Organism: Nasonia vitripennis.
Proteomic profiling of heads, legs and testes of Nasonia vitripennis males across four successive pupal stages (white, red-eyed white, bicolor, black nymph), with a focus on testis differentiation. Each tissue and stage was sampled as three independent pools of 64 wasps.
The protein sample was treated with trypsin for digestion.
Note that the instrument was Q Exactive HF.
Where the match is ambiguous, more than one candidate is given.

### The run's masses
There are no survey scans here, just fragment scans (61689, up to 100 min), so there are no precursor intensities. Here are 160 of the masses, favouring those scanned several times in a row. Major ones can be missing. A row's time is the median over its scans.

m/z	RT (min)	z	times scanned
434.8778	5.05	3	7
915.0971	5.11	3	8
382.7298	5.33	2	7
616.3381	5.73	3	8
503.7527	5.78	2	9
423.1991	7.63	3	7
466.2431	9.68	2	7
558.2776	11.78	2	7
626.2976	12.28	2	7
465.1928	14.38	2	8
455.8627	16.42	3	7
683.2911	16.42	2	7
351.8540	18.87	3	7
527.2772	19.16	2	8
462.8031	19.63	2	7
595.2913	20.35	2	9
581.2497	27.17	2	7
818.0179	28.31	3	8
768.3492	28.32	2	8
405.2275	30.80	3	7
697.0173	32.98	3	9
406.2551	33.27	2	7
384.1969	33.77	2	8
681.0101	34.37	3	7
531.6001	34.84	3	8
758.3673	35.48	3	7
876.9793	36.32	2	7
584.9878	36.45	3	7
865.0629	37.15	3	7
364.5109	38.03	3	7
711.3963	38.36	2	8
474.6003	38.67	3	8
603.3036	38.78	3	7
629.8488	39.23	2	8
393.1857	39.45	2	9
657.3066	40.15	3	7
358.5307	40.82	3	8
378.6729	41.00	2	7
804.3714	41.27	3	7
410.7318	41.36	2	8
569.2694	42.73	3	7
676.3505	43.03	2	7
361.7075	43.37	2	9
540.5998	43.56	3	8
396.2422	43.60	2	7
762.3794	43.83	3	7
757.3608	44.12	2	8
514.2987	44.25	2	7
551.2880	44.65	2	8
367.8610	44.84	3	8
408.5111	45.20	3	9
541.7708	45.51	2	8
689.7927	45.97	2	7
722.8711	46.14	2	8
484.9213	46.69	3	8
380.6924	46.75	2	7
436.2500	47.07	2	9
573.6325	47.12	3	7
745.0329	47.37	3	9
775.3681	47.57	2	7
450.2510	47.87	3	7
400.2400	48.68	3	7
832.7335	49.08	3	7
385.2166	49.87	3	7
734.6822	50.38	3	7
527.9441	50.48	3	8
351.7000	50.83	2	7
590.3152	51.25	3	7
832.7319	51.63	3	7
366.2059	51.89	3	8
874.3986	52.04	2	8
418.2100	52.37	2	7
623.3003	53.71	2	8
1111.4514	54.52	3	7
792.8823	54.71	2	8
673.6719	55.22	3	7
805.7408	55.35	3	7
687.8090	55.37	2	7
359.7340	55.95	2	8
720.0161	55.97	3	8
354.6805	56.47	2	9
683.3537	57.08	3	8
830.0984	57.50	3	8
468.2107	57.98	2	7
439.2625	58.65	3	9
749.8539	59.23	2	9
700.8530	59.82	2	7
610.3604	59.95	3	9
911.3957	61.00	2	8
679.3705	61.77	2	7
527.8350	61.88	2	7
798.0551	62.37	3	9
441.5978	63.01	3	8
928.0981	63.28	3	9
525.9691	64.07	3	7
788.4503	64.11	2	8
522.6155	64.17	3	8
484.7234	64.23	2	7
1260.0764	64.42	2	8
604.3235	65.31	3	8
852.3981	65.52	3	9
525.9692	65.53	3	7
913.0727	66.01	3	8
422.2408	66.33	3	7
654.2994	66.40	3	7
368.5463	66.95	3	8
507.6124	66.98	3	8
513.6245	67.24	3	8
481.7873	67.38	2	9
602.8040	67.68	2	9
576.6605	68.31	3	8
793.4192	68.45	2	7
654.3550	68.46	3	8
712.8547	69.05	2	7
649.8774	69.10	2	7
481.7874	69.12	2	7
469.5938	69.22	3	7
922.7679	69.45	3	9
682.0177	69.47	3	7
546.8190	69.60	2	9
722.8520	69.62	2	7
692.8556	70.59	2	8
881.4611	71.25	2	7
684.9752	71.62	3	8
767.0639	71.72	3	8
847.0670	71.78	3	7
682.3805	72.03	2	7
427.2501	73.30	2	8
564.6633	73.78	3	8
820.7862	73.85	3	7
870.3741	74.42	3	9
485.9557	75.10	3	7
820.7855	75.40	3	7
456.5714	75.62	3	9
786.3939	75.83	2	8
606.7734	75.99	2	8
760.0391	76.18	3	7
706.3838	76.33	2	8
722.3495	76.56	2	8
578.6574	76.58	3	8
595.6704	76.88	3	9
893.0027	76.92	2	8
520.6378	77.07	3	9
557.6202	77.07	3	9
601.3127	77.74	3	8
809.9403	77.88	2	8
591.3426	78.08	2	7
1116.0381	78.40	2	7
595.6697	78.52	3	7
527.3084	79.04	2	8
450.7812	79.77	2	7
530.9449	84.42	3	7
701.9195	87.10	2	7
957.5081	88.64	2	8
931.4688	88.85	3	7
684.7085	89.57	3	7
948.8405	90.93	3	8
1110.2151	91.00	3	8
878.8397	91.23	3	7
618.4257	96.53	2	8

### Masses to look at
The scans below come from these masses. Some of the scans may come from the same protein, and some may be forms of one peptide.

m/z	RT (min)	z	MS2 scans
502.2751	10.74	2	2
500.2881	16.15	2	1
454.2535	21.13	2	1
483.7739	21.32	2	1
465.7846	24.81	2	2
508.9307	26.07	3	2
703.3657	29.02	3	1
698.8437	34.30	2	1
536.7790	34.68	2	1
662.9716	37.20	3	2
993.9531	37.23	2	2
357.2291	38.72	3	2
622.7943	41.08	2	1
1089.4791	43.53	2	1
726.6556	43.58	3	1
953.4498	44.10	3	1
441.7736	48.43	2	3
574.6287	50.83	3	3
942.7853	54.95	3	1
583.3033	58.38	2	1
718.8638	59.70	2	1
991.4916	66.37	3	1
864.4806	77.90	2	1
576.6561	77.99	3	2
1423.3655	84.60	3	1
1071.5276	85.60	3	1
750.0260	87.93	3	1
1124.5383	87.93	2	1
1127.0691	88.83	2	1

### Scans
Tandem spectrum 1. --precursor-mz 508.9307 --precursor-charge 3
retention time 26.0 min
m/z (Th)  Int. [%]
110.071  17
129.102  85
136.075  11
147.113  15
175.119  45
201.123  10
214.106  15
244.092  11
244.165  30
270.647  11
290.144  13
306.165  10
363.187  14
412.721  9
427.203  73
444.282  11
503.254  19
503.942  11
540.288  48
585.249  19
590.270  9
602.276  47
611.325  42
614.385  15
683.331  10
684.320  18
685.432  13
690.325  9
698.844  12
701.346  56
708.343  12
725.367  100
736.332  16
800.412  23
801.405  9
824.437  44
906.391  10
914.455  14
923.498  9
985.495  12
Fragment matches:
  110.07 immonium H
  175.12 y1
  214.11 y3^2+
  244.09 EN internal
  270.65 y4^2+
  290.14 y2
  306.17 y5^2+
  363.19 y6^2+
  412.72 y7^2+
  427.20 y3
  503.25 prec-NH3^3+
  540.29 y4
  585.25 b5-NH3
  602.28 b5
  611.33 y5
  683.33 b6-H2O
  684.32 b6-NH3
  690.33 y12-NH3^2+
  698.84 y12^2+
  701.35 b6
  708.34 y6-NH3
  725.37 y6
  800.41 b7
  824.44 y7
  914.46 b8
  923.50 y8
  985.50 b9
Rank 1: KTENEVVNALHDR (99%)
Source protein: Phosphoribosylformylglycinamidine synthase (A0A7M7QV66)

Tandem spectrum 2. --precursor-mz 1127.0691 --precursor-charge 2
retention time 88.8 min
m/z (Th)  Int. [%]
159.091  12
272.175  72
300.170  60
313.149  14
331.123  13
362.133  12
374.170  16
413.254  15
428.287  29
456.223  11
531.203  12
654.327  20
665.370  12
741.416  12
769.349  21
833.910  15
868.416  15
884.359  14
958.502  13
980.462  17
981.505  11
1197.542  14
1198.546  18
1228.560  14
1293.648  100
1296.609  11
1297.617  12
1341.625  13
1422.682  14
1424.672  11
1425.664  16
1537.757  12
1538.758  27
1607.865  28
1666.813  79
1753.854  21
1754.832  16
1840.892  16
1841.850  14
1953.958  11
Fragment matches:
  159.09 immonium W
  272.18 a2
  300.17 b2
  313.15 PSQ internal
  374.17 PFE internal
  413.25 b3
  654.33 y5
  769.35 y6
  833.91 y14^2+
  868.42 y7
  981.51 y8
  1293.65 y11
  1422.68 y12
  1666.81 y14
  1753.85 y15
  1953.96 y17
Rank 1: WILSSPFEPSQLVDC[Carbamidomethyl]SLFK (99%)
Source protein: Phosphoribosylformylglycinamidine synthase (A0A7M7QV66)

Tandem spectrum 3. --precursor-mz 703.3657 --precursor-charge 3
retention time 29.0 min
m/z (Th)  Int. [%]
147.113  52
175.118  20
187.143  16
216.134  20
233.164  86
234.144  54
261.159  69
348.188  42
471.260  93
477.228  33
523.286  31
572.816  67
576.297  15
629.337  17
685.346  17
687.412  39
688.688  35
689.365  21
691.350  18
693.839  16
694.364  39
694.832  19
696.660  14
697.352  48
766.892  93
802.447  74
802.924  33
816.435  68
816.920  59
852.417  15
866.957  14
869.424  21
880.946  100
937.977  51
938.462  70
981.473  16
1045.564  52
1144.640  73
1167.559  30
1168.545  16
Fragment matches:
  147.11 y1
  187.14 a2
  216.13 y2-H2O
  234.14 y2
  348.19 y3
  471.26 b8^2+
  477.23 y4
  576.30 y5
  629.34 b12^2+
  697.35 prec-H2O^3+
  766.89 b14^2+
  816.44 b15^2+
  869.42 y16^2+
  880.95 b16^2+
  937.98 b17^2+
  938.46 y8
  981.47 b18^2+
  1167.56 y11
Rank 1: TLRPTRTDAASSFQVENSK (99%)
Source protein: Phosphoribosylformylglycinamidine synthase (A0A7M7QV66)

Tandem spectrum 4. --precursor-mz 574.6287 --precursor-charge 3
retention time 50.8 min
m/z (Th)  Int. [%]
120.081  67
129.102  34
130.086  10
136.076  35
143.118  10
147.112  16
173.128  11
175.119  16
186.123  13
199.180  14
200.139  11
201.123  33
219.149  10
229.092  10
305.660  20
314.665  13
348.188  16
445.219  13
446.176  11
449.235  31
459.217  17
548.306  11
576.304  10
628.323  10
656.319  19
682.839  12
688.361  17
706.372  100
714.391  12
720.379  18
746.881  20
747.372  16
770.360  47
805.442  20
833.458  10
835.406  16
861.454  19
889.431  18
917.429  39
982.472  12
Fragment matches:
  120.08 immonium F
  129.10 y1-H2O
  130.09 y1-NH3
  147.11 y1
  173.13 TV-CO internal
  186.12 y2-H2O
  201.12 TV internal
  348.19 y4
  446.18 b3
  449.24 y5
  459.22 b7^2+
  548.31 y6
  628.32 a5
  656.32 b5
  688.36 y8-H2O
  706.37 y8
  770.36 b6
  805.44 y9
  889.43 a7
  917.43 b7
Rank 1: ERC[Carbamidomethyl]PINFVGTVTGSGK (99%)
Source protein: Phosphoribosylformylglycinamidine synthase (A0A7M7QV66)

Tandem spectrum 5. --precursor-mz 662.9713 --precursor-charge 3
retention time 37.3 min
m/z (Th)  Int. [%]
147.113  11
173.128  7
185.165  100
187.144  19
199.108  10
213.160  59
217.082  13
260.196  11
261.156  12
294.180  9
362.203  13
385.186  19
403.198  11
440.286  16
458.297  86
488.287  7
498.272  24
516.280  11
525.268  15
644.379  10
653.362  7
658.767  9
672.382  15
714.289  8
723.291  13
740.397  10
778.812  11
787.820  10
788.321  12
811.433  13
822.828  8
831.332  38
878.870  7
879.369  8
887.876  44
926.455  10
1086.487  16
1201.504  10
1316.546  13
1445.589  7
Fragment matches:
  147.11 y1
  185.17 a2
  213.16 b2
  217.08 SE internal
  261.16 y2
  362.20 y3
  525.27 y4
  653.36 y5
  658.77 y11^2+
  714.29 y12-H2O^2+
  723.29 y12^2+
  740.40 y6
  778.81 y13-H2O^2+
  787.82 y13^2+
  788.32 y13^2+ isotope
  811.43 y7
  822.83 y14-NH3^2+
  831.33 y14^2+
  878.87 y15-H2O^2+
  879.37 y15-NH3^2+
  887.88 y15^2+
  926.46 y8
  1086.49 y9
  1201.50 y10
  1316.55 y11
  1445.59 y12
Rank 1: IVLSEEDDC[Carbamidomethyl]DASKYTNK (99%)
Source protein: Phosphoribosylformylglycinamidine synthase (A0A7M7QV66)

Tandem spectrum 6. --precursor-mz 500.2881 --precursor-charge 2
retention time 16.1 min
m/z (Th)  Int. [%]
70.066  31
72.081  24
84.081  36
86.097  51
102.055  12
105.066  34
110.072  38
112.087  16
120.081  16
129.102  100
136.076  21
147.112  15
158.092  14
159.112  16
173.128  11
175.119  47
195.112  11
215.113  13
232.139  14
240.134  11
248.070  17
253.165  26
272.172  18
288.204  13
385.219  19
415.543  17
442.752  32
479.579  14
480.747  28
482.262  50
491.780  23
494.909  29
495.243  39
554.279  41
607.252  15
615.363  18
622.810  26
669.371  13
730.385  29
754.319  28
Fragment matches:
  72.08 immonium V
  86.10 immonium L/I
  112.09 immonium R-NH3
  158.09 y1-NH3
  175.12 y1
  215.11 y2-NH3
  232.14 y2
  253.17 b2-NH3
  385.22 b3
  491.78 prec-NH3^2+
  615.36 y6
  669.37 b6
  730.39 y7
Rank 1: LRDVQGVGR (99%)
Source protein: Phosphoribosylformylglycinamidine synthase (A0A7M7QV66)

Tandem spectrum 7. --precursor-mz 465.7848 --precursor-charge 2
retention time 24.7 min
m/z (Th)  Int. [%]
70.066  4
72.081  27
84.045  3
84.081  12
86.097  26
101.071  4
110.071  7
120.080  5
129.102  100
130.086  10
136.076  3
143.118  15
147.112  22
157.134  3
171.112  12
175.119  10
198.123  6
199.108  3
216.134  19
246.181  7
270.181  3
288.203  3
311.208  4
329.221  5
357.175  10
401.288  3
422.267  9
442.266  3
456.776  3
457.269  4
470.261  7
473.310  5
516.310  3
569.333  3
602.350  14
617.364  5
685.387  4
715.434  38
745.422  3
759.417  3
Fragment matches:
  72.08 immonium V
  84.05 immonium E-H2O
  84.08 immonium K-NH3
  86.10 immonium L/I
  129.10 y1-H2O
  130.09 y1-NH3
  147.11 y1
  198.12 b2-H2O
  199.11 b2-NH3
  216.13 b2
  246.18 y2
  311.21 b3-H2O
  329.22 b3
  357.18 LEN internal
  422.27 y7^2+
  456.78 prec-H2O^2+
  457.27 prec-NH3^2+
  470.26 LENL internal
  473.31 y4
  602.35 y5
  685.39 b6
  715.43 y6
Rank 1: SKLENLVK (99%)
Source protein: Phosphoribosylformylglycinamidine synthase (A0A7M7QV66)

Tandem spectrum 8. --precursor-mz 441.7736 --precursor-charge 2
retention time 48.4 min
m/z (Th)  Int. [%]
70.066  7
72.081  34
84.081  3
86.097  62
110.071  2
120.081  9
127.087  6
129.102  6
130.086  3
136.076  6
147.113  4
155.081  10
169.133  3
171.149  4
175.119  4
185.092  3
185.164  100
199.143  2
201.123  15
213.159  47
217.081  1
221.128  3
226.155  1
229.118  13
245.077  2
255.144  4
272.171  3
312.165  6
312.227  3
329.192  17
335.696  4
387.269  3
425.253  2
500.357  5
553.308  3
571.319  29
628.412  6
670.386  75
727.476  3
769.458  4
Fragment matches:
  70.07 immonium P
  72.08 immonium V
  86.10 immonium L/I
  127.09 GP-CO internal
  155.08 GP internal
  171.15 VV-CO internal
  175.12 y1
  185.16 a2
  199.14 VV internal
  201.12 VE-CO internal
  213.16 b2
  229.12 VE internal
  255.14 y2-NH3
  272.17 y2
  312.17 y3-NH3
  312.23 b3
  329.19 y3
  335.70 y6^2+
  425.25 y4-NH3
  553.31 y5-H2O
  571.32 y5
  670.39 y6
  769.46 y7
Rank 1: LVVEIGPR (99%)
Source protein: Phosphoribosylformylglycinamidine synthase (A0A7M7QV66)

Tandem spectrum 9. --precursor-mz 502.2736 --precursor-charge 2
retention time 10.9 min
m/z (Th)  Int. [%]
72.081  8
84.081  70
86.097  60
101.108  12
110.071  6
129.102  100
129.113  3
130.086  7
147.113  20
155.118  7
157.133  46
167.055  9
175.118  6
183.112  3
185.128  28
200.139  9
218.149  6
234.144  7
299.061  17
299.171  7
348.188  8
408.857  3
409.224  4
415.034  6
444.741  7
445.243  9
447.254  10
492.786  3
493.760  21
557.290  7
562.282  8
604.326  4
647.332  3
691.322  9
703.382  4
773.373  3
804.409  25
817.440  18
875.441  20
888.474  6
Fragment matches:
  72.08 immonium V
  84.08 immonium K-NH3
  86.10 immonium L/I
  101.11 a1
  129.10 y1-H2O
  130.09 y1-NH3
  147.11 y1
  183.11 b2-NH3
  200.14 b2
  234.14 y2
  348.19 y3
  447.25 y4
  493.76 prec-NH3^2+
  557.29 b5
  562.28 y5
  691.32 y6
  804.41 y7
  875.44 y8
Rank 1: KALEDVNSK (99%)
Source protein: Phosphoribosylformylglycinamidine synthase (A0A7M7QV66)
Probable co-eluting peptide: IANVEKEAK, charge 2, m/z 501.28; its peaks: b2 185.13, y2 218.15, b3 299.17, y5 604.33, y7 817.44, y8 888.47

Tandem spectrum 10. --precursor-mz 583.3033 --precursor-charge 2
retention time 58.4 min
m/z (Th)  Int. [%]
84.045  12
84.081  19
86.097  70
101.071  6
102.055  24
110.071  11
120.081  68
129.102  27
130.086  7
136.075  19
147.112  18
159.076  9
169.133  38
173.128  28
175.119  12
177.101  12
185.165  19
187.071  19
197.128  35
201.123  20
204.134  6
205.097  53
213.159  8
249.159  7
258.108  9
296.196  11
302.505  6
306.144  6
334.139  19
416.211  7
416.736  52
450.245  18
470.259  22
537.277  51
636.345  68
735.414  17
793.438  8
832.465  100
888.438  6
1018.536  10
Fragment matches:
  84.05 immonium E-H2O
  102.06 immonium E
  120.08 immonium F
  159.08 GE-CO internal
  169.13 PV-CO internal
  175.12 y1
  177.10 a2
  187.07 GE internal
  197.13 PV internal
  205.10 b2
  296.20 PVV internal
  306.14 a3
  334.14 b3
  416.74 y8^2+
  450.25 y4
  537.28 y5
  636.35 y6
  735.41 y7
  832.47 y8
  1018.54 y10
Rank 1: FGEPVVSGFAR (99%)
Source protein: Phosphoribosylformylglycinamidine synthase (A0A7M7QV66)

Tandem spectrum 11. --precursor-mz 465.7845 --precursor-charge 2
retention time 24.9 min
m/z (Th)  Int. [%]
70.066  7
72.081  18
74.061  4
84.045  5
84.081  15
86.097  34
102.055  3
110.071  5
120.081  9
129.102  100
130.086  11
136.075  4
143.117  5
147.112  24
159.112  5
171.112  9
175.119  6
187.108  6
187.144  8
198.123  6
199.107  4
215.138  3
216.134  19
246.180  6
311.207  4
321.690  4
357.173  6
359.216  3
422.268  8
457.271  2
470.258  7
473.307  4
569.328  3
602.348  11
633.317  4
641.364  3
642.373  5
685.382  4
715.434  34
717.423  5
The same precursor as scan 7 and at about the same time. Recurring here: that scan's b2, b6, y1, y2, y4, y5, y6 and y7^2+.
Fragment matches:
  72.08 immonium V
  84.05 immonium E-H2O
  84.08 immonium K-NH3
  86.10 immonium L/I
  102.06 immonium E
  129.10 y1-H2O
  130.09 y1-NH3
  147.11 y1
  198.12 b2-H2O
  199.11 b2-NH3
  216.13 b2
  246.18 y2
  311.21 b3-H2O
  357.17 LEN internal
  422.27 y7^2+
  457.27 prec-NH3^2+
  470.26 LENL internal
  473.31 y4
  602.35 y5
  685.38 b6
  715.43 y6
Rank 1: SKLENLVK (99%)
Source protein: Phosphoribosylformylglycinamidine synthase (A0A7M7QV66)

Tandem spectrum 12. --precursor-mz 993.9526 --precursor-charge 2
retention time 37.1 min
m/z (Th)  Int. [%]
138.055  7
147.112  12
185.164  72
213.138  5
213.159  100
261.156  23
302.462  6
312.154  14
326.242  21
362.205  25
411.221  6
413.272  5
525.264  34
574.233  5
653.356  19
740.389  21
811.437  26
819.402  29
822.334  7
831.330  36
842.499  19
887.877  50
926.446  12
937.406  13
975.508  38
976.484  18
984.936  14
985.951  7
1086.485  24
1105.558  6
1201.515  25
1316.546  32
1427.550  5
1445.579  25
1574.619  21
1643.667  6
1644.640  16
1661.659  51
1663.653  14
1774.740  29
Same neutral mass as scan 5, at another charge and at about the same time. Shared peaks include scan 5's y7, y8, y9, y10, y11, y12, y14^2+ and y15^2+.
Fragment matches:
  147.11 y1
  185.16 a2
  213.16 b2
  261.16 y2
  326.24 b3
  362.21 y3
  413.27 b4
  525.26 y4
  653.36 y5
  740.39 y6
  811.44 y7
  822.33 y14-H2O^2+
  831.33 y14^2+
  887.88 y15^2+
  926.45 y8
  937.41 y16^2+
  984.94 prec-H2O^2+
  1086.49 y9
  1201.52 y10
  1316.55 y11
  1427.55 y12-H2O
  1445.58 y12
  1574.62 y13
  1643.67 y14-H2O
  1644.64 y14-NH3
  1661.66 y14
  1774.74 y15
Rank 1: IVLSEEDDC[Carbamidomethyl]DASKYTNK (99%)
Source protein: Phosphoribosylformylglycinamidine synthase (A0A7M7QV66)

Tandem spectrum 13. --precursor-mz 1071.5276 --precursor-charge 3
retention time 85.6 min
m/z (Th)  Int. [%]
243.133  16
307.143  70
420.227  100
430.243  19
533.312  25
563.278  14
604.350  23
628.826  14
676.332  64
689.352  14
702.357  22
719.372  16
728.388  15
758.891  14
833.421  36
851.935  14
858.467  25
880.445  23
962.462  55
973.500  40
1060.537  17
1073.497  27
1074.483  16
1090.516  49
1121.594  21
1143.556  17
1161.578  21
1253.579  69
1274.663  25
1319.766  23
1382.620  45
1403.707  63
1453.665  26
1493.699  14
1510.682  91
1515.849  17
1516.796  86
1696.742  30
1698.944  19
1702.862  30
Fragment matches:
  243.13 LE internal
  307.14 y2
  420.23 y3
  533.31 y4
  604.35 y5
  628.83 b12-H2O^2+
  676.33 b6
  702.36 b13^2+
  719.37 y6
  758.89 b14^2+
  833.42 y7
  851.94 b15^2+
  880.45 b16^2+
  962.46 y8
  973.50 b9
  1060.54 b10
  1073.50 y9-NH3
  1090.52 y9
  1143.56 b11-H2O
  1161.58 b11
  1253.58 y10
  1274.66 b12
  1382.62 y11
  1403.71 b13
  1453.67 y12
  1510.68 y13
  1516.80 b14
  1696.74 y14
  1702.86 b15
Rank 1: KFDLGDPSISTLELWGAEYQENDAILC[Carbamidomethyl]K (90%)
Source protein: Phosphoribosylformylglycinamidine synthase (A0A7M7QV66)

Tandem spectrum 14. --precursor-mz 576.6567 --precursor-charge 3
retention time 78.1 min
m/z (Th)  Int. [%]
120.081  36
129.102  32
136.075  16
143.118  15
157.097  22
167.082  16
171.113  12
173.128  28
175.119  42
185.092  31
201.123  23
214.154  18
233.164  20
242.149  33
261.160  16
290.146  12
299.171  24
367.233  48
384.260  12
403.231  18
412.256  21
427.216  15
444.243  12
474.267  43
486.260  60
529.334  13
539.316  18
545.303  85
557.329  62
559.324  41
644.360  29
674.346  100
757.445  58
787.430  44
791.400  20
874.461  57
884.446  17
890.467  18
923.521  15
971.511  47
Fragment matches:
  157.10 PS-CO internal
  167.08 PS-H2O internal
  173.13 a2
  175.12 y1
  185.09 PS internal
  201.12 b2
  290.15 y2
  403.23 y3
  427.22 PSIE internal
  444.24 KLDS internal
  474.27 y4
  486.26 y9^2+
  529.33 a5
  539.32 b5-H2O
  545.30 y5
  557.33 b5
  644.36 b6
  674.35 y6
  757.45 b7
  787.43 y7
  874.46 y8
  923.52 b9-H2O
  971.51 y9
Rank 1: SIKLDSIPSIEAALDR (99%)
Source protein: Phosphoribosylformylglycinamidine synthase (A0A7M7QV66)

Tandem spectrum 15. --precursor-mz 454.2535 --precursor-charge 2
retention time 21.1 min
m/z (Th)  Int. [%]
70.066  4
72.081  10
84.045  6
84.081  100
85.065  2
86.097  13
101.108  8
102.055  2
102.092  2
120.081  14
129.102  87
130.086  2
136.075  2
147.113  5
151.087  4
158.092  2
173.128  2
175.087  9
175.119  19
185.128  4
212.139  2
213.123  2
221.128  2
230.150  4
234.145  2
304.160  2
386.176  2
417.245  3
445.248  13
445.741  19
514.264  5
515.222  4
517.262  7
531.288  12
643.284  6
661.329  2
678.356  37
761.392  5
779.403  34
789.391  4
Fragment matches:
  84.05 immonium E-H2O
  84.08 immonium K-NH3
  86.10 immonium L/I
  101.11 a1
  102.06 immonium E
  120.08 immonium F
  158.09 y1-NH3
  175.12 y1
  212.14 b2-H2O
  213.12 b2-NH3
  230.15 b2
  304.16 y2
  417.25 y3
  445.25 prec-H2O^2+
  445.74 prec-NH3^2+
  514.26 y4-NH3
  531.29 y4
  661.33 y5-NH3
  678.36 y5
  761.39 y6-H2O
  779.40 y6
Rank 1: KTFNLER (99%)
Source protein: Phosphoribosylformylglycinamidine synthase (A0A7M7QV66)

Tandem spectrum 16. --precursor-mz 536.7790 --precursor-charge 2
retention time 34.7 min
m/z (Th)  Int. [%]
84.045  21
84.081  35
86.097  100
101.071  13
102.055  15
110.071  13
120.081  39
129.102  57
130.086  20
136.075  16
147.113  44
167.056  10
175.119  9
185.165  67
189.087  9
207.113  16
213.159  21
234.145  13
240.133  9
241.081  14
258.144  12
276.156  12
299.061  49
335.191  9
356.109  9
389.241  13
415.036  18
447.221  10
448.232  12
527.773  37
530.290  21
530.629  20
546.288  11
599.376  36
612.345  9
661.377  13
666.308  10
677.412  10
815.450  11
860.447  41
Fragment matches:
  84.05 immonium E-H2O
  84.08 immonium K-NH3
  86.10 immonium L/I
  101.07 a1
  102.06 immonium E
  129.10 y1-H2O
  130.09 y1-NH3
  147.11 y1
  241.08 b2-NH3
  258.14 y2-H2O
  276.16 y2
  356.11 b3-NH3
  389.24 y3
  527.77 prec-H2O^2+
  599.38 y5
  666.31 b6-H2O
  815.45 y7
Rank 1: QEDTPLLEK (99%)
Source protein: Phosphoribosylformylglycinamidine synthase (A0A7M7QV66)

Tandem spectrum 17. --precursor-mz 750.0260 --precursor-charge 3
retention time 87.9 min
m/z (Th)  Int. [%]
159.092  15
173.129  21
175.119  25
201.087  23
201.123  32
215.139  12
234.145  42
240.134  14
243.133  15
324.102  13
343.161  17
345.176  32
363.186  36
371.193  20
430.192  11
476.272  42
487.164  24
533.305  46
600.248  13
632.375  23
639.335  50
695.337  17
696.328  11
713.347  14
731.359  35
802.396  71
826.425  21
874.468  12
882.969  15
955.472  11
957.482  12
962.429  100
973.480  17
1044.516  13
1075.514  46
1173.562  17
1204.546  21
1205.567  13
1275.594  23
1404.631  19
Fragment matches:
  173.13 a2
  201.09 EA internal
  201.12 b2
  215.14 IE-CO internal
  234.15 y2
  243.13 IE internal
  324.10 C[Carbamidomethyl]Y internal
  343.16 IND internal
  345.18 y3-H2O
  363.19 y3
  371.19 b4-H2O
  430.19 SIND internal
  476.27 y4
  487.16 C[Carbamidomethyl]YY internal
  600.25 LC[Carbamidomethyl]YY internal
  639.34 y5
  713.35 b7-H2O
  731.36 b7
  802.40 y6
  826.43 b8-H2O
  955.47 b9-H2O
  962.43 y7
  973.48 b9
  1044.52 b10
  1075.51 y8
  1173.56 b11
  1204.55 y9
  1275.59 y10
  1404.63 y11
Rank 1: ISTSINDIEAELC[Carbamidomethyl]YYIESK (99%)
Source protein: Phosphoribosylformylglycinamidine synthase (A0A7M7QV66)

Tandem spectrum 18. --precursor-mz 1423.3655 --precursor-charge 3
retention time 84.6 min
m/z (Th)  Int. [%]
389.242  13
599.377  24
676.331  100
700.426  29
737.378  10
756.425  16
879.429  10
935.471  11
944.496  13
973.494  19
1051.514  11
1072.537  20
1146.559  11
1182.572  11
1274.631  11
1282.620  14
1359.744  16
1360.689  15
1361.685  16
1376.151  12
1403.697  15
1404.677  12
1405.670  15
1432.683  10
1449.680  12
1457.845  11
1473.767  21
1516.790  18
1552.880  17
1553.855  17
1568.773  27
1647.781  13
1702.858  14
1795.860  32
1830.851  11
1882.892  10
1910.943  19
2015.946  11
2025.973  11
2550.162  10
Fragment matches:
  389.24 y3
  599.38 y5
  676.33 b6
  700.43 y6
  737.38 y12^2+
  935.47 y16-H2O^2+
  944.50 y8
  973.49 b9
  1072.54 y9
  1360.69 y11
  1361.69 y11 isotope
  1376.15 y23^2+
  1403.70 b13
  1432.68 y24^2+
  1473.77 y12
  1516.79 b14
  1647.78 y28^2+
  1702.86 b15
Rank 1: KFDLGDPSISTLELWGAEYQEN[Deamidated]DAILC[Carbamidomethyl]KQEDTPLLEK picked at isotope +1 (40%); KFDLGDPSISTLELWGAEYQENDAILC[Carbamidomethyl]KQEDTPLLEK picked at isotope +2 (35%); KFDLGDPSISTLELWGAEYQ[Deamidated]ENDAILC[Carbamidomethyl]KQEDTPLLEK picked at isotope +1 (10%)
The 1 Da shift has two readings: isotope or deamidation.
Source protein: Phosphoribosylformylglycinamidine synthase (A0A7M7QV66)

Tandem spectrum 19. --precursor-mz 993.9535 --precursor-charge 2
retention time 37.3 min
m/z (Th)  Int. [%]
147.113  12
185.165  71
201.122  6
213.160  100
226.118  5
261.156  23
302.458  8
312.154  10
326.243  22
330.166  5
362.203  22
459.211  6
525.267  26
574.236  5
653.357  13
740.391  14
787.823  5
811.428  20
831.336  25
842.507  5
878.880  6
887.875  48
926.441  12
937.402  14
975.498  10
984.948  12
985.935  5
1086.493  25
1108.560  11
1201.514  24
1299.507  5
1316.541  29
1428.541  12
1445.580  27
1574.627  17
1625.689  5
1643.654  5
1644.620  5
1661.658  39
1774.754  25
Same neutral mass as scan 5, at another charge and at about the same time. The peaks in common include that scan's y7, y9, y10, y11, y12, y13^2+, y14^2+ and y15^2+.
Fragment matches:
  147.11 y1
  185.17 a2
  201.12 LS internal
  213.16 b2
  261.16 y2
  312.15 LSE-H2O internal
  326.24 b3
  330.17 LSE internal
  362.20 y3
  459.21 LSEE internal
  525.27 y4
  653.36 y5
  740.39 y6
  787.82 y13^2+
  811.43 y7
  831.34 y14^2+
  878.88 y15-H2O^2+
  887.88 y15^2+
  937.40 y16^2+
  984.95 prec-H2O^2+
  1086.49 y9
  1201.51 y10
  1299.51 y11-NH3
  1316.54 y11
  1428.54 y12-NH3
  1445.58 y12
  1574.63 y13
  1625.69 b14
  1643.65 y14-H2O
  1644.62 y14-NH3
  1661.66 y14
  1774.75 y15
Rank 1: IVLSEEDDC[Carbamidomethyl]DASKYTNK (99%)
Source protein: Phosphoribosylformylglycinamidine synthase (A0A7M7QV66)

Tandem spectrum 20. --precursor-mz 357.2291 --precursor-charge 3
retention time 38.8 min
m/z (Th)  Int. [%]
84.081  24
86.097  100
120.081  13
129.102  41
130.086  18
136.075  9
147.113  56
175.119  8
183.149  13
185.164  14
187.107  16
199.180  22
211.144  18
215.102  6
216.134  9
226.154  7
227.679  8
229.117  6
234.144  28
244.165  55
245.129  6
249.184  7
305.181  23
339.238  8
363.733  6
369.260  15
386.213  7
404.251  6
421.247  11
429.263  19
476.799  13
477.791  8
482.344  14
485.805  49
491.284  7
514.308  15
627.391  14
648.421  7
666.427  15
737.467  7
Fragment matches:
  84.08 immonium K-NH3
  86.10 immonium L/I
  129.10 y1-H2O
  130.09 y1-NH3
  147.11 y1
  183.15 LP-CO internal
  185.16 a2
  187.11 SV internal
  211.14 LP internal
  216.13 y2-H2O
  234.14 y2
  305.18 y3
  369.26 b3
  404.25 y4
  429.26 y8^2+
  476.80 y9-H2O^2+
  482.34 b4
  485.81 y9^2+
  491.28 y5
  648.42 b6-H2O
  666.43 b6
Rank 1: VLRLPSVASK (99%)
Source protein: Phosphoribosylformylglycinamidine synthase (A0A7M7QV66)

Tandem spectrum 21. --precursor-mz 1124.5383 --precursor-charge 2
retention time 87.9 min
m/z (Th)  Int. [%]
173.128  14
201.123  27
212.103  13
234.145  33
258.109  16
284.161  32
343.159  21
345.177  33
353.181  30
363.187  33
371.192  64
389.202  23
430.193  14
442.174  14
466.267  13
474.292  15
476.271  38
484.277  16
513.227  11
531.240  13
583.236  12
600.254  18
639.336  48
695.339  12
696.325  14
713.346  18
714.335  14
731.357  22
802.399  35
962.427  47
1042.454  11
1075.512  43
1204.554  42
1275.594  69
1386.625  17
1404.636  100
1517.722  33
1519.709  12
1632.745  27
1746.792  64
Same neutral mass as scan 17, in a different charge state and at about the same time. The peaks in common include scan 17's y4, y5, y6, y7, y8, y9, y10 and y11.
Fragment matches:
  173.13 a2
  201.12 b2
  234.15 y2
  284.16 b3-H2O
  343.16 IND internal
  345.18 y3-H2O
  363.19 y3
  371.19 b4-H2O
  389.20 b4
  430.19 SIND internal
  476.27 y4
  484.28 b5-H2O
  639.34 y5
  713.35 b7-H2O
  714.34 b7-NH3
  731.36 b7
  802.40 y6
  962.43 y7
  1075.51 y8
  1204.55 y9
  1275.59 y10
  1386.63 y11-H2O
  1404.64 y11
  1517.72 y12
  1632.75 y13
  1746.79 y14
Rank 1: ISTSINDIEAELC[Carbamidomethyl]YYIESK (99%)
Source protein: Phosphoribosylformylglycinamidine synthase (A0A7M7QV66)

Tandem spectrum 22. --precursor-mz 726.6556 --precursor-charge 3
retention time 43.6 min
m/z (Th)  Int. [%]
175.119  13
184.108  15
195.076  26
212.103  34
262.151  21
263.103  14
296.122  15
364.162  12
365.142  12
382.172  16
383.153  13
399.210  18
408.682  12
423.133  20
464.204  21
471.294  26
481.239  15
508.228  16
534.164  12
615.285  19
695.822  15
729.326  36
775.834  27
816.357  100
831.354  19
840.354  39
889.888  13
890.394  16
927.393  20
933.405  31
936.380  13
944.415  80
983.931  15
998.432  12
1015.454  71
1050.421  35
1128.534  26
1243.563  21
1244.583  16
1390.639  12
Fragment matches:
  175.12 y1
  184.11 a2
  195.08 b2-NH3
  212.10 b2
  262.15 y2
  263.10 FD internal
  296.12 b3-NH3
  382.17 b4-H2O
  383.15 b4-NH3
  399.21 y3
  408.68 y7^2+
  423.13 C[Carbamidomethyl]FD internal
  464.20 y8-NH3^2+
  481.24 b5-H2O
  508.23 y9^2+
  615.29 y5
  695.82 y12^2+
  729.33 y6
  775.83 y13^2+
  816.36 y7
  831.35 y14-H2O^2+
  840.35 y14^2+
  889.89 y15^2+
  890.39 y15^2+ isotope
  927.39 y8-NH3
  933.41 y16^2+
  944.42 y8
  983.93 y17^2+
  998.43 y9-NH3
  1015.45 y9
  1050.42 b9
  1128.53 y10
  1243.56 y11
  1390.64 y12
Rank 1: NPTSVEC[Carbamidomethyl]FDLAQSNSEHSR (99%)
Source protein: Phosphoribosylformylglycinamidine synthase (A0A7M7QV66)

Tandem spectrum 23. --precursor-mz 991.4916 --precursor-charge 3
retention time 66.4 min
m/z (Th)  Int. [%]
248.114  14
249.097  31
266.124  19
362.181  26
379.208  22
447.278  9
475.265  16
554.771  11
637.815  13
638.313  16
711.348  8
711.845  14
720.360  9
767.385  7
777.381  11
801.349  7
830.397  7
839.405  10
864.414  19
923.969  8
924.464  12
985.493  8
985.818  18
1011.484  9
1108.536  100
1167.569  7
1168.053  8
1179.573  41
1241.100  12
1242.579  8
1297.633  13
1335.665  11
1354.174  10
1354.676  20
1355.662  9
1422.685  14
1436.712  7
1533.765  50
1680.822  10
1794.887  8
Fragment matches:
  248.11 b2-H2O
  249.10 b2-NH3
  266.12 b2
  362.18 b3-NH3
  379.21 b3
  475.27 b4-NH3
  554.77 y12^2+
  637.82 b11-H2O^2+
  638.31 b11-NH3^2+
  711.35 b12-H2O^2+
  711.85 b12-NH3^2+
  720.36 y8
  767.39 y17^2+
  777.38 y9
  839.41 b15-NH3^2+
  864.41 y10
  923.97 b17-H2O^2+
  924.46 b17-H2O^2+ isotope
  985.49 prec-H2O^3+
  985.82 prec-NH3^3+
  1011.48 y11
  1108.54 y12
  1179.57 y13
  1241.10 y25^2+
  1297.63 y26^2+
  1335.67 y15
  1354.17 y27^2+
  1354.68 y27^2+ isotope
  1436.71 y16
  1533.77 y17
  1680.82 y18
  1794.89 y19
Rank 1: QHLIFTAETHNFPTGVAPFSGATTGTGGR (99%)
Source protein: Phosphoribosylformylglycinamidine synthase (A0A7M7QV66)

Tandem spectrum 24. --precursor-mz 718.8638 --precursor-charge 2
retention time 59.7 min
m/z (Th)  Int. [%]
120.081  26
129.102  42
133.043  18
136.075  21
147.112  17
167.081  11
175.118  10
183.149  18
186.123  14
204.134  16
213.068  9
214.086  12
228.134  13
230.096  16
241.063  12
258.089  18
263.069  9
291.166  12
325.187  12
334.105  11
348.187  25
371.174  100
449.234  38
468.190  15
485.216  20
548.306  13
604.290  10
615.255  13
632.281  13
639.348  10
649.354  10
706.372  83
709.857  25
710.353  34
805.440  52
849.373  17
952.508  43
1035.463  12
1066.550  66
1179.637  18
Relative to scan 4, the neutral mass is about 285.15 Da lighter. The peaks in common include scan 4's y1, y4, y5, y6, y8 and y9. Shifted by that mass: that scan's b5 to 371.17 (b3 here), b6 to 485.22 (b4 here), b7 to 632.28 (b5 here).
Fragment matches:
  120.08 immonium F
  129.10 y1-H2O
  133.04 a1
  147.11 y1
  186.12 y2-H2O
  204.13 y2
  228.13 IN internal
  230.10 a2
  258.09 b2
  291.17 y3
  325.19 PIN internal
  348.19 y4
  371.17 b3
  449.23 y5
  468.19 b4-NH3
  485.22 b4
  548.31 y6
  604.29 a5
  615.26 b5-NH3
  632.28 b5
  649.35 y7
  706.37 y8
  709.86 prec-H2O^2+
  710.35 prec-NH3^2+
  805.44 y9
  952.51 y10
  1066.55 y11
  1179.64 y12
Rank 1: C[Carbamidomethyl]PINFVGTVTGSGK (99%)
Source protein: Phosphoribosylformylglycinamidine synthase (A0A7M7QV66)

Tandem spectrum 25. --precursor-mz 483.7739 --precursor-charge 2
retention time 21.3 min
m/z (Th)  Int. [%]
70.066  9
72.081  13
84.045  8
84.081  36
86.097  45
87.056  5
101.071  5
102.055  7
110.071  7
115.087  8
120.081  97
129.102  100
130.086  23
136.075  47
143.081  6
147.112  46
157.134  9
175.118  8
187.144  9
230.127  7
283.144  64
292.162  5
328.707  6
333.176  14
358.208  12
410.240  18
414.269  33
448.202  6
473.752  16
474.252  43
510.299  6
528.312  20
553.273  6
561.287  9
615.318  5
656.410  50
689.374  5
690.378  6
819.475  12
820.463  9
Fragment matches:
  70.07 immonium P
  84.08 immonium K-NH3
  86.10 immonium L/I
  87.06 immonium N
  120.08 immonium F
  129.10 y1-H2O
  130.09 y1-NH3
  136.08 immonium Y
  147.11 y1
  283.14 a2
  328.71 y6^2+
  410.24 y7^2+
  414.27 y4
  528.31 y5
  553.27 b4
  656.41 y6
  819.48 y7
Rank 1: FYKNPGLK (99%)
Source protein: Phosphoribosylformylglycinamidine synthase (A0A7M7QV66)

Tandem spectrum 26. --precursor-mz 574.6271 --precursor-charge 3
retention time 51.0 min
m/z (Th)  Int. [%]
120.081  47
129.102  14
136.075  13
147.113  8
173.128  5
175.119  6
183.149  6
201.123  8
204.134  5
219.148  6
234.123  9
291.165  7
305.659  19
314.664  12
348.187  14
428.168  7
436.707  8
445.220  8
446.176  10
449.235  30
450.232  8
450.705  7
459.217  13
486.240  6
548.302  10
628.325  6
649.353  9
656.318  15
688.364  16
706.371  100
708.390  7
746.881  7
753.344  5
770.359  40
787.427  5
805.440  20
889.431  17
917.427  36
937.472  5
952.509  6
The same precursor as scan 4 and at about the same time. The peaks in common include that scan's b7, b7^2+, y1, y4, y5, y6, y8 and y9.
Fragment matches:
  120.08 immonium F
  129.10 y1-H2O
  147.11 y1
  173.13 TV-CO internal
  201.12 TV internal
  204.13 y2
  291.17 y3
  348.19 y4
  428.17 b3-H2O
  446.18 b3
  449.24 y5
  450.71 b7-NH3^2+
  459.22 b7^2+
  548.30 y6
  628.33 a5
  649.35 y7
  656.32 b5
  688.36 y8-H2O
  706.37 y8
  770.36 b6
  787.43 y9-H2O
  805.44 y9
  889.43 a7
  917.43 b7
  952.51 y10
Rank 1: ERC[Carbamidomethyl]PINFVGTVTGSGK (99%)
Source protein: Phosphoribosylformylglycinamidine synthase (A0A7M7QV66)

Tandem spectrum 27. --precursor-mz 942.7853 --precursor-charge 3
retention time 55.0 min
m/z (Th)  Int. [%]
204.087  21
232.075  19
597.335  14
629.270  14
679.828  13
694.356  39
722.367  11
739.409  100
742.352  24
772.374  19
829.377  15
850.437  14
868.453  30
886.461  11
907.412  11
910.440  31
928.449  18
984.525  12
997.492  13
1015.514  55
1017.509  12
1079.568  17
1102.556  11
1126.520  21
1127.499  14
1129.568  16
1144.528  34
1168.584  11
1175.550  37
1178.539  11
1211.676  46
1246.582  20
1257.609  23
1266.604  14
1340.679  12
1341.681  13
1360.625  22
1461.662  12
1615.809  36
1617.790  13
Fragment matches:
  232.08 b2
  886.46 y10
  997.49 y11-NH3
  1102.56 y22^2+
  1129.57 y12
  1266.60 y13
  1360.63 b12
Rank 1: AC[Carbamidomethyl]MEMGDKNPILSIHDQGAGGNGNVLK (60%)
Source protein: Phosphoribosylformylglycinamidine synthase (A0A7M7QV66), if the peptide is right

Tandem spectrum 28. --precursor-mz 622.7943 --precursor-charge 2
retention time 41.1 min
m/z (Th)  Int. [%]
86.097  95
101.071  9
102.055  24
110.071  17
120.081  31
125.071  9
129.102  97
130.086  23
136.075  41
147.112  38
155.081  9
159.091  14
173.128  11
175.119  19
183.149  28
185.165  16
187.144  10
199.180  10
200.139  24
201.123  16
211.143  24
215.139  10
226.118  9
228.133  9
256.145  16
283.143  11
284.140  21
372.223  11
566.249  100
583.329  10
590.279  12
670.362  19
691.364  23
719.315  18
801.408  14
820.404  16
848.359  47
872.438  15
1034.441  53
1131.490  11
Fragment matches:
  86.10 immonium L/I
  101.07 immonium Q
  102.06 immonium E
  129.10 y1-H2O
  130.09 y1-NH3
  147.11 y1
  159.09 immonium W
  183.15 a2
  211.14 b2
  256.15 PW-CO internal
  284.14 PW internal
  566.25 y9^2+
  590.28 y5
  719.32 y6
  848.36 y7
  1034.44 y8
  1131.49 y9
Rank 1: LPWEEEQGEK (99%)
Source protein: Phosphoribosylformylglycinamidine synthase (A0A7M7QV66)

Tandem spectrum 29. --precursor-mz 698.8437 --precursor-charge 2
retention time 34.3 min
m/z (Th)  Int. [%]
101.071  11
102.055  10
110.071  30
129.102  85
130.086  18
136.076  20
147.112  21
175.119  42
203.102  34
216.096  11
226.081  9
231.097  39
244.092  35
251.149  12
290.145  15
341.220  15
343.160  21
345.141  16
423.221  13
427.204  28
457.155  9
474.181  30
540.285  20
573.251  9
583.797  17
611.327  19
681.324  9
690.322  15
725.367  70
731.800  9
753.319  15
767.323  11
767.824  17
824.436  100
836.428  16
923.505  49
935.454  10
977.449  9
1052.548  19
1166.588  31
Compared with scan 1, the neutral mass is about 128.10 Da lighter. Shared peaks include that scan's y1, y2, y3, y4, y5, y6, y7 and y8. Moved by the same mass: scan 1's b5 to 474.18 (b4 here), b6 to 573.25 (b5 here).
Fragment matches:
  102.06 immonium E
  110.07 immonium H
  175.12 y1
  203.10 a2
  216.10 EN-CO internal
  226.08 EN-H2O internal
  231.10 b2
  244.09 EN internal
  251.15 LH internal
  290.15 y2
  343.16 NEV internal
  345.14 b3
  427.20 y3
  457.16 b4-NH3
  474.18 b4
  540.29 y4
  573.25 b5
  583.80 y10^2+
  611.33 y5
  725.37 y6
  824.44 y7
  923.51 y8
  1052.55 y9
  1166.59 y10
Rank 1: TENEVVNALHDR (99%)
Source protein: Phosphoribosylformylglycinamidine synthase (A0A7M7QV66)

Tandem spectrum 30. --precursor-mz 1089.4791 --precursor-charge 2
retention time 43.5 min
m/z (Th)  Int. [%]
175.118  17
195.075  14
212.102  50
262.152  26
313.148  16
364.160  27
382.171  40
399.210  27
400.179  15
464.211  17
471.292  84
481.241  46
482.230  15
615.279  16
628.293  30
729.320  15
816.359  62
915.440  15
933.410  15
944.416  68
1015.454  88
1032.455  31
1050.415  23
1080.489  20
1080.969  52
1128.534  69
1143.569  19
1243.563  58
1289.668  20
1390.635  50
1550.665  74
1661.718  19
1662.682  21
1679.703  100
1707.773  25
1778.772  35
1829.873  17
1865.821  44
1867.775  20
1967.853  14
The same neutral mass as scan 22, in a different charge state and at about the same time. The peaks in common include that scan's y6, y7, y8, y9, y10, y11, y12 and y16^2+.
Fragment matches:
  175.12 y1
  195.08 b2-NH3
  212.10 b2
  262.15 y2
  313.15 b3
  382.17 b4-H2O
  399.21 y3
  400.18 b4
  481.24 b5-H2O
  482.23 b5-NH3
  615.28 y5
  628.29 b6
  729.32 y6
  816.36 y7
  933.41 y16^2+
  944.42 y8
  1015.45 y9
  1032.46 y18^2+
  1050.42 b9
  1080.97 prec-NH3^2+
  1128.53 y10
  1243.56 y11
  1390.64 y12
  1550.67 y13
  1662.68 y14-NH3
  1679.70 y14
  1778.77 y15
  1865.82 y16
Rank 1: NPTSVEC[Carbamidomethyl]FDLAQSNSEHSR (99%)
Source protein: Phosphoribosylformylglycinamidine synthase (A0A7M7QV66)

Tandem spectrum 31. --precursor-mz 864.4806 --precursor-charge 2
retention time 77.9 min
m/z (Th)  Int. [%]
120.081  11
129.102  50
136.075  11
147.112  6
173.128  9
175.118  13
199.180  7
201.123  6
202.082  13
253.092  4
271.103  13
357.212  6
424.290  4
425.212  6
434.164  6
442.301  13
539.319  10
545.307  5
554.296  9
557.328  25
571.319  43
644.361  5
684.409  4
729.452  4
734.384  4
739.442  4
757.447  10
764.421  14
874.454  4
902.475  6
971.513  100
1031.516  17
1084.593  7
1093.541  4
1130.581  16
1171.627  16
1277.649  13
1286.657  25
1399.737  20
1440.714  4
The same neutral mass as scan 14, in a different charge state and at about the same time. Shared peaks include that scan's b2, b5, b6, b7, y1, y5, y8 and y9.
Fragment matches:
  173.13 a2
  175.12 y1
  201.12 b2
  357.21 KLD internal
  424.29 b4-H2O
  442.30 b4
  539.32 b5-H2O
  545.31 y5
  557.33 b5
  644.36 b6
  729.45 a7
  757.45 b7
  764.42 y14^2+
  874.45 y8
  971.51 y9
  1084.59 y10
  1171.63 y11
  1286.66 y12
  1399.74 y13
Rank 1: SIKLDSIPSIEAALDR (99%)
Source protein: Phosphoribosylformylglycinamidine synthase (A0A7M7QV66)

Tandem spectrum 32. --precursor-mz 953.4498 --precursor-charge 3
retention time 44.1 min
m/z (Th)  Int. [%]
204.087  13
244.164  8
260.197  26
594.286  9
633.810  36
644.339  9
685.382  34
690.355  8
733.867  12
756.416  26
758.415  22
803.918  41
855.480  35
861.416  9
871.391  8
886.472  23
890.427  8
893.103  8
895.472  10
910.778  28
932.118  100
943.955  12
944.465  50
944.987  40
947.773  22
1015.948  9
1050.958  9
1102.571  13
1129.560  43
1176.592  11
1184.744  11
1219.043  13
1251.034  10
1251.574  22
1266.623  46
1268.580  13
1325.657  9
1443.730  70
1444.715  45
Fragment matches:
  260.20 y2
  633.81 y13^2+
  690.36 y14^2+
  733.87 y15^2+
  758.42 y8
  886.47 y10
  895.47 y18^2+
  947.77 prec-NH3^3+
  1050.96 b19^2+
  1102.57 y22^2+
  1129.56 y12
  1266.62 y13
Rank 1: AC[Carbamidomethyl]M[Oxidation]EM[Oxidation]GDKNPILSIHDQGAGGNGNVLK (90%)
Source protein: Phosphoribosylformylglycinamidine synthase (A0A7M7QV66)

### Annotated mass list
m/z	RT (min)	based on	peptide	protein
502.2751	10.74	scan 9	KALEDVNSK	Phosphoribosylformylglycinamidine synthase (A0A7M7QV66)
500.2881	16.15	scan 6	LRDVQGVGR	Phosphoribosylformylglycinamidine synthase (A0A7M7QV66)
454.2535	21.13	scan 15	KTFNLER	Phosphoribosylformylglycinamidine synthase (A0A7M7QV66)
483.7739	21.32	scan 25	FYKNPGLK	Phosphoribosylformylglycinamidine synthase (A0A7M7QV66)
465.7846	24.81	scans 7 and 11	SKLENLVK	Phosphoribosylformylglycinamidine synthase (A0A7M7QV66)
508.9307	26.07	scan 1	KTENEVVNALHDR	Phosphoribosylformylglycinamidine synthase (A0A7M7QV66)
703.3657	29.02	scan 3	TLRPTRTDAASSFQVENSK	Phosphoribosylformylglycinamidine synthase (A0A7M7QV66)
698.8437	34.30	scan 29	TENEVVNALHDR	Phosphoribosylformylglycinamidine synthase (A0A7M7QV66)
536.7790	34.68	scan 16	QEDTPLLEK	Phosphoribosylformylglycinamidine synthase (A0A7M7QV66)
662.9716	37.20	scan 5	IVLSEEDDC[Carbamidomethyl]DASKYTNK	Phosphoribosylformylglycinamidine synthase (A0A7M7QV66)
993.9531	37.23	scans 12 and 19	IVLSEEDDC[Carbamidomethyl]DASKYTNK	Phosphoribosylformylglycinamidine synthase (A0A7M7QV66)
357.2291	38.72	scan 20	VLRLPSVASK	Phosphoribosylformylglycinamidine synthase (A0A7M7QV66)
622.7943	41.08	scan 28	LPWEEEQGEK	Phosphoribosylformylglycinamidine synthase (A0A7M7QV66)
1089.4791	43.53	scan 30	NPTSVEC[Carbamidomethyl]FDLAQSNSEHSR	Phosphoribosylformylglycinamidine synthase (A0A7M7QV66)
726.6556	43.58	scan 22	NPTSVEC[Carbamidomethyl]FDLAQSNSEHSR	Phosphoribosylformylglycinamidine synthase (A0A7M7QV66)
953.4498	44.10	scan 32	AC[Carbamidomethyl]M[Oxidation]EM[Oxidation]GDKNPILSIHDQGAGGNGNVLK	Phosphoribosylformylglycinamidine synthase (A0A7M7QV66)
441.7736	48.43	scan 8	LVVEIGPR	Phosphoribosylformylglycinamidine synthase (A0A7M7QV66)
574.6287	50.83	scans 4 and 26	ERC[Carbamidomethyl]PINFVGTVTGSGK	Phosphoribosylformylglycinamidine synthase (A0A7M7QV66)
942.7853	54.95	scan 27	AC[Carbamidomethyl]MEMGDKNPILSIHDQGAGGNGNVLK (uncertain)	Phosphoribosylformylglycinamidine synthase (A0A7M7QV66), if the peptide is right
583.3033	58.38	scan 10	FGEPVVSGFAR	Phosphoribosylformylglycinamidine synthase (A0A7M7QV66)
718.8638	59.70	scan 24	C[Carbamidomethyl]PINFVGTVTGSGK	Phosphoribosylformylglycinamidine synthase (A0A7M7QV66)
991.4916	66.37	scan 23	QHLIFTAETHNFPTGVAPFSGATTGTGGR	Phosphoribosylformylglycinamidine synthase (A0A7M7QV66)
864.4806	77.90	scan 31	SIKLDSIPSIEAALDR	Phosphoribosylformylglycinamidine synthase (A0A7M7QV66)
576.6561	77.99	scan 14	SIKLDSIPSIEAALDR	Phosphoribosylformylglycinamidine synthase (A0A7M7QV66)
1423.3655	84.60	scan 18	KFDLGDPSISTLELWGAEYQEN[Deamidated]DAILC[Carbamidomethyl]KQEDTPLLEK picked at isotope +1 (uncertain)	Phosphoribosylformylglycinamidine synthase (A0A7M7QV66)
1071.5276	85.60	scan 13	KFDLGDPSISTLELWGAEYQENDAILC[Carbamidomethyl]K	Phosphoribosylformylglycinamidine synthase (A0A7M7QV66)
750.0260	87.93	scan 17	ISTSINDIEAELC[Carbamidomethyl]YYIESK	Phosphoribosylformylglycinamidine synthase (A0A7M7QV66)
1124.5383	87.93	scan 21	ISTSINDIEAELC[Carbamidomethyl]YYIESK	Phosphoribosylformylglycinamidine synthase (A0A7M7QV66)
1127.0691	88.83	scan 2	WILSSPFEPSQLVDC[Carbamidomethyl]SLFK	Phosphoribosylformylglycinamidine synthase (A0A7M7QV66)

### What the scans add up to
- Scans 1, 2, 3, 4, 5, 6, 7, 8, 9, 10, 11, 12, 13, 14, 15, 16, 17, 18, 19, 20, 21, 22, 23, 24, 25, 26, 28, 29, 30, 31 and 32: 24 peptides of Phosphoribosylformylglycinamidine synthase (A0A7M7QV66). These scans cover residues 6-13, 19-45, 58-76, 80-87, 130-142, 175-183, 207-225, 277-333, 356-365, 394-404, 499-525, 539-575, 580-612, 636-642 and 649-674 of its 1324 residues. Scan 27 may belong here too.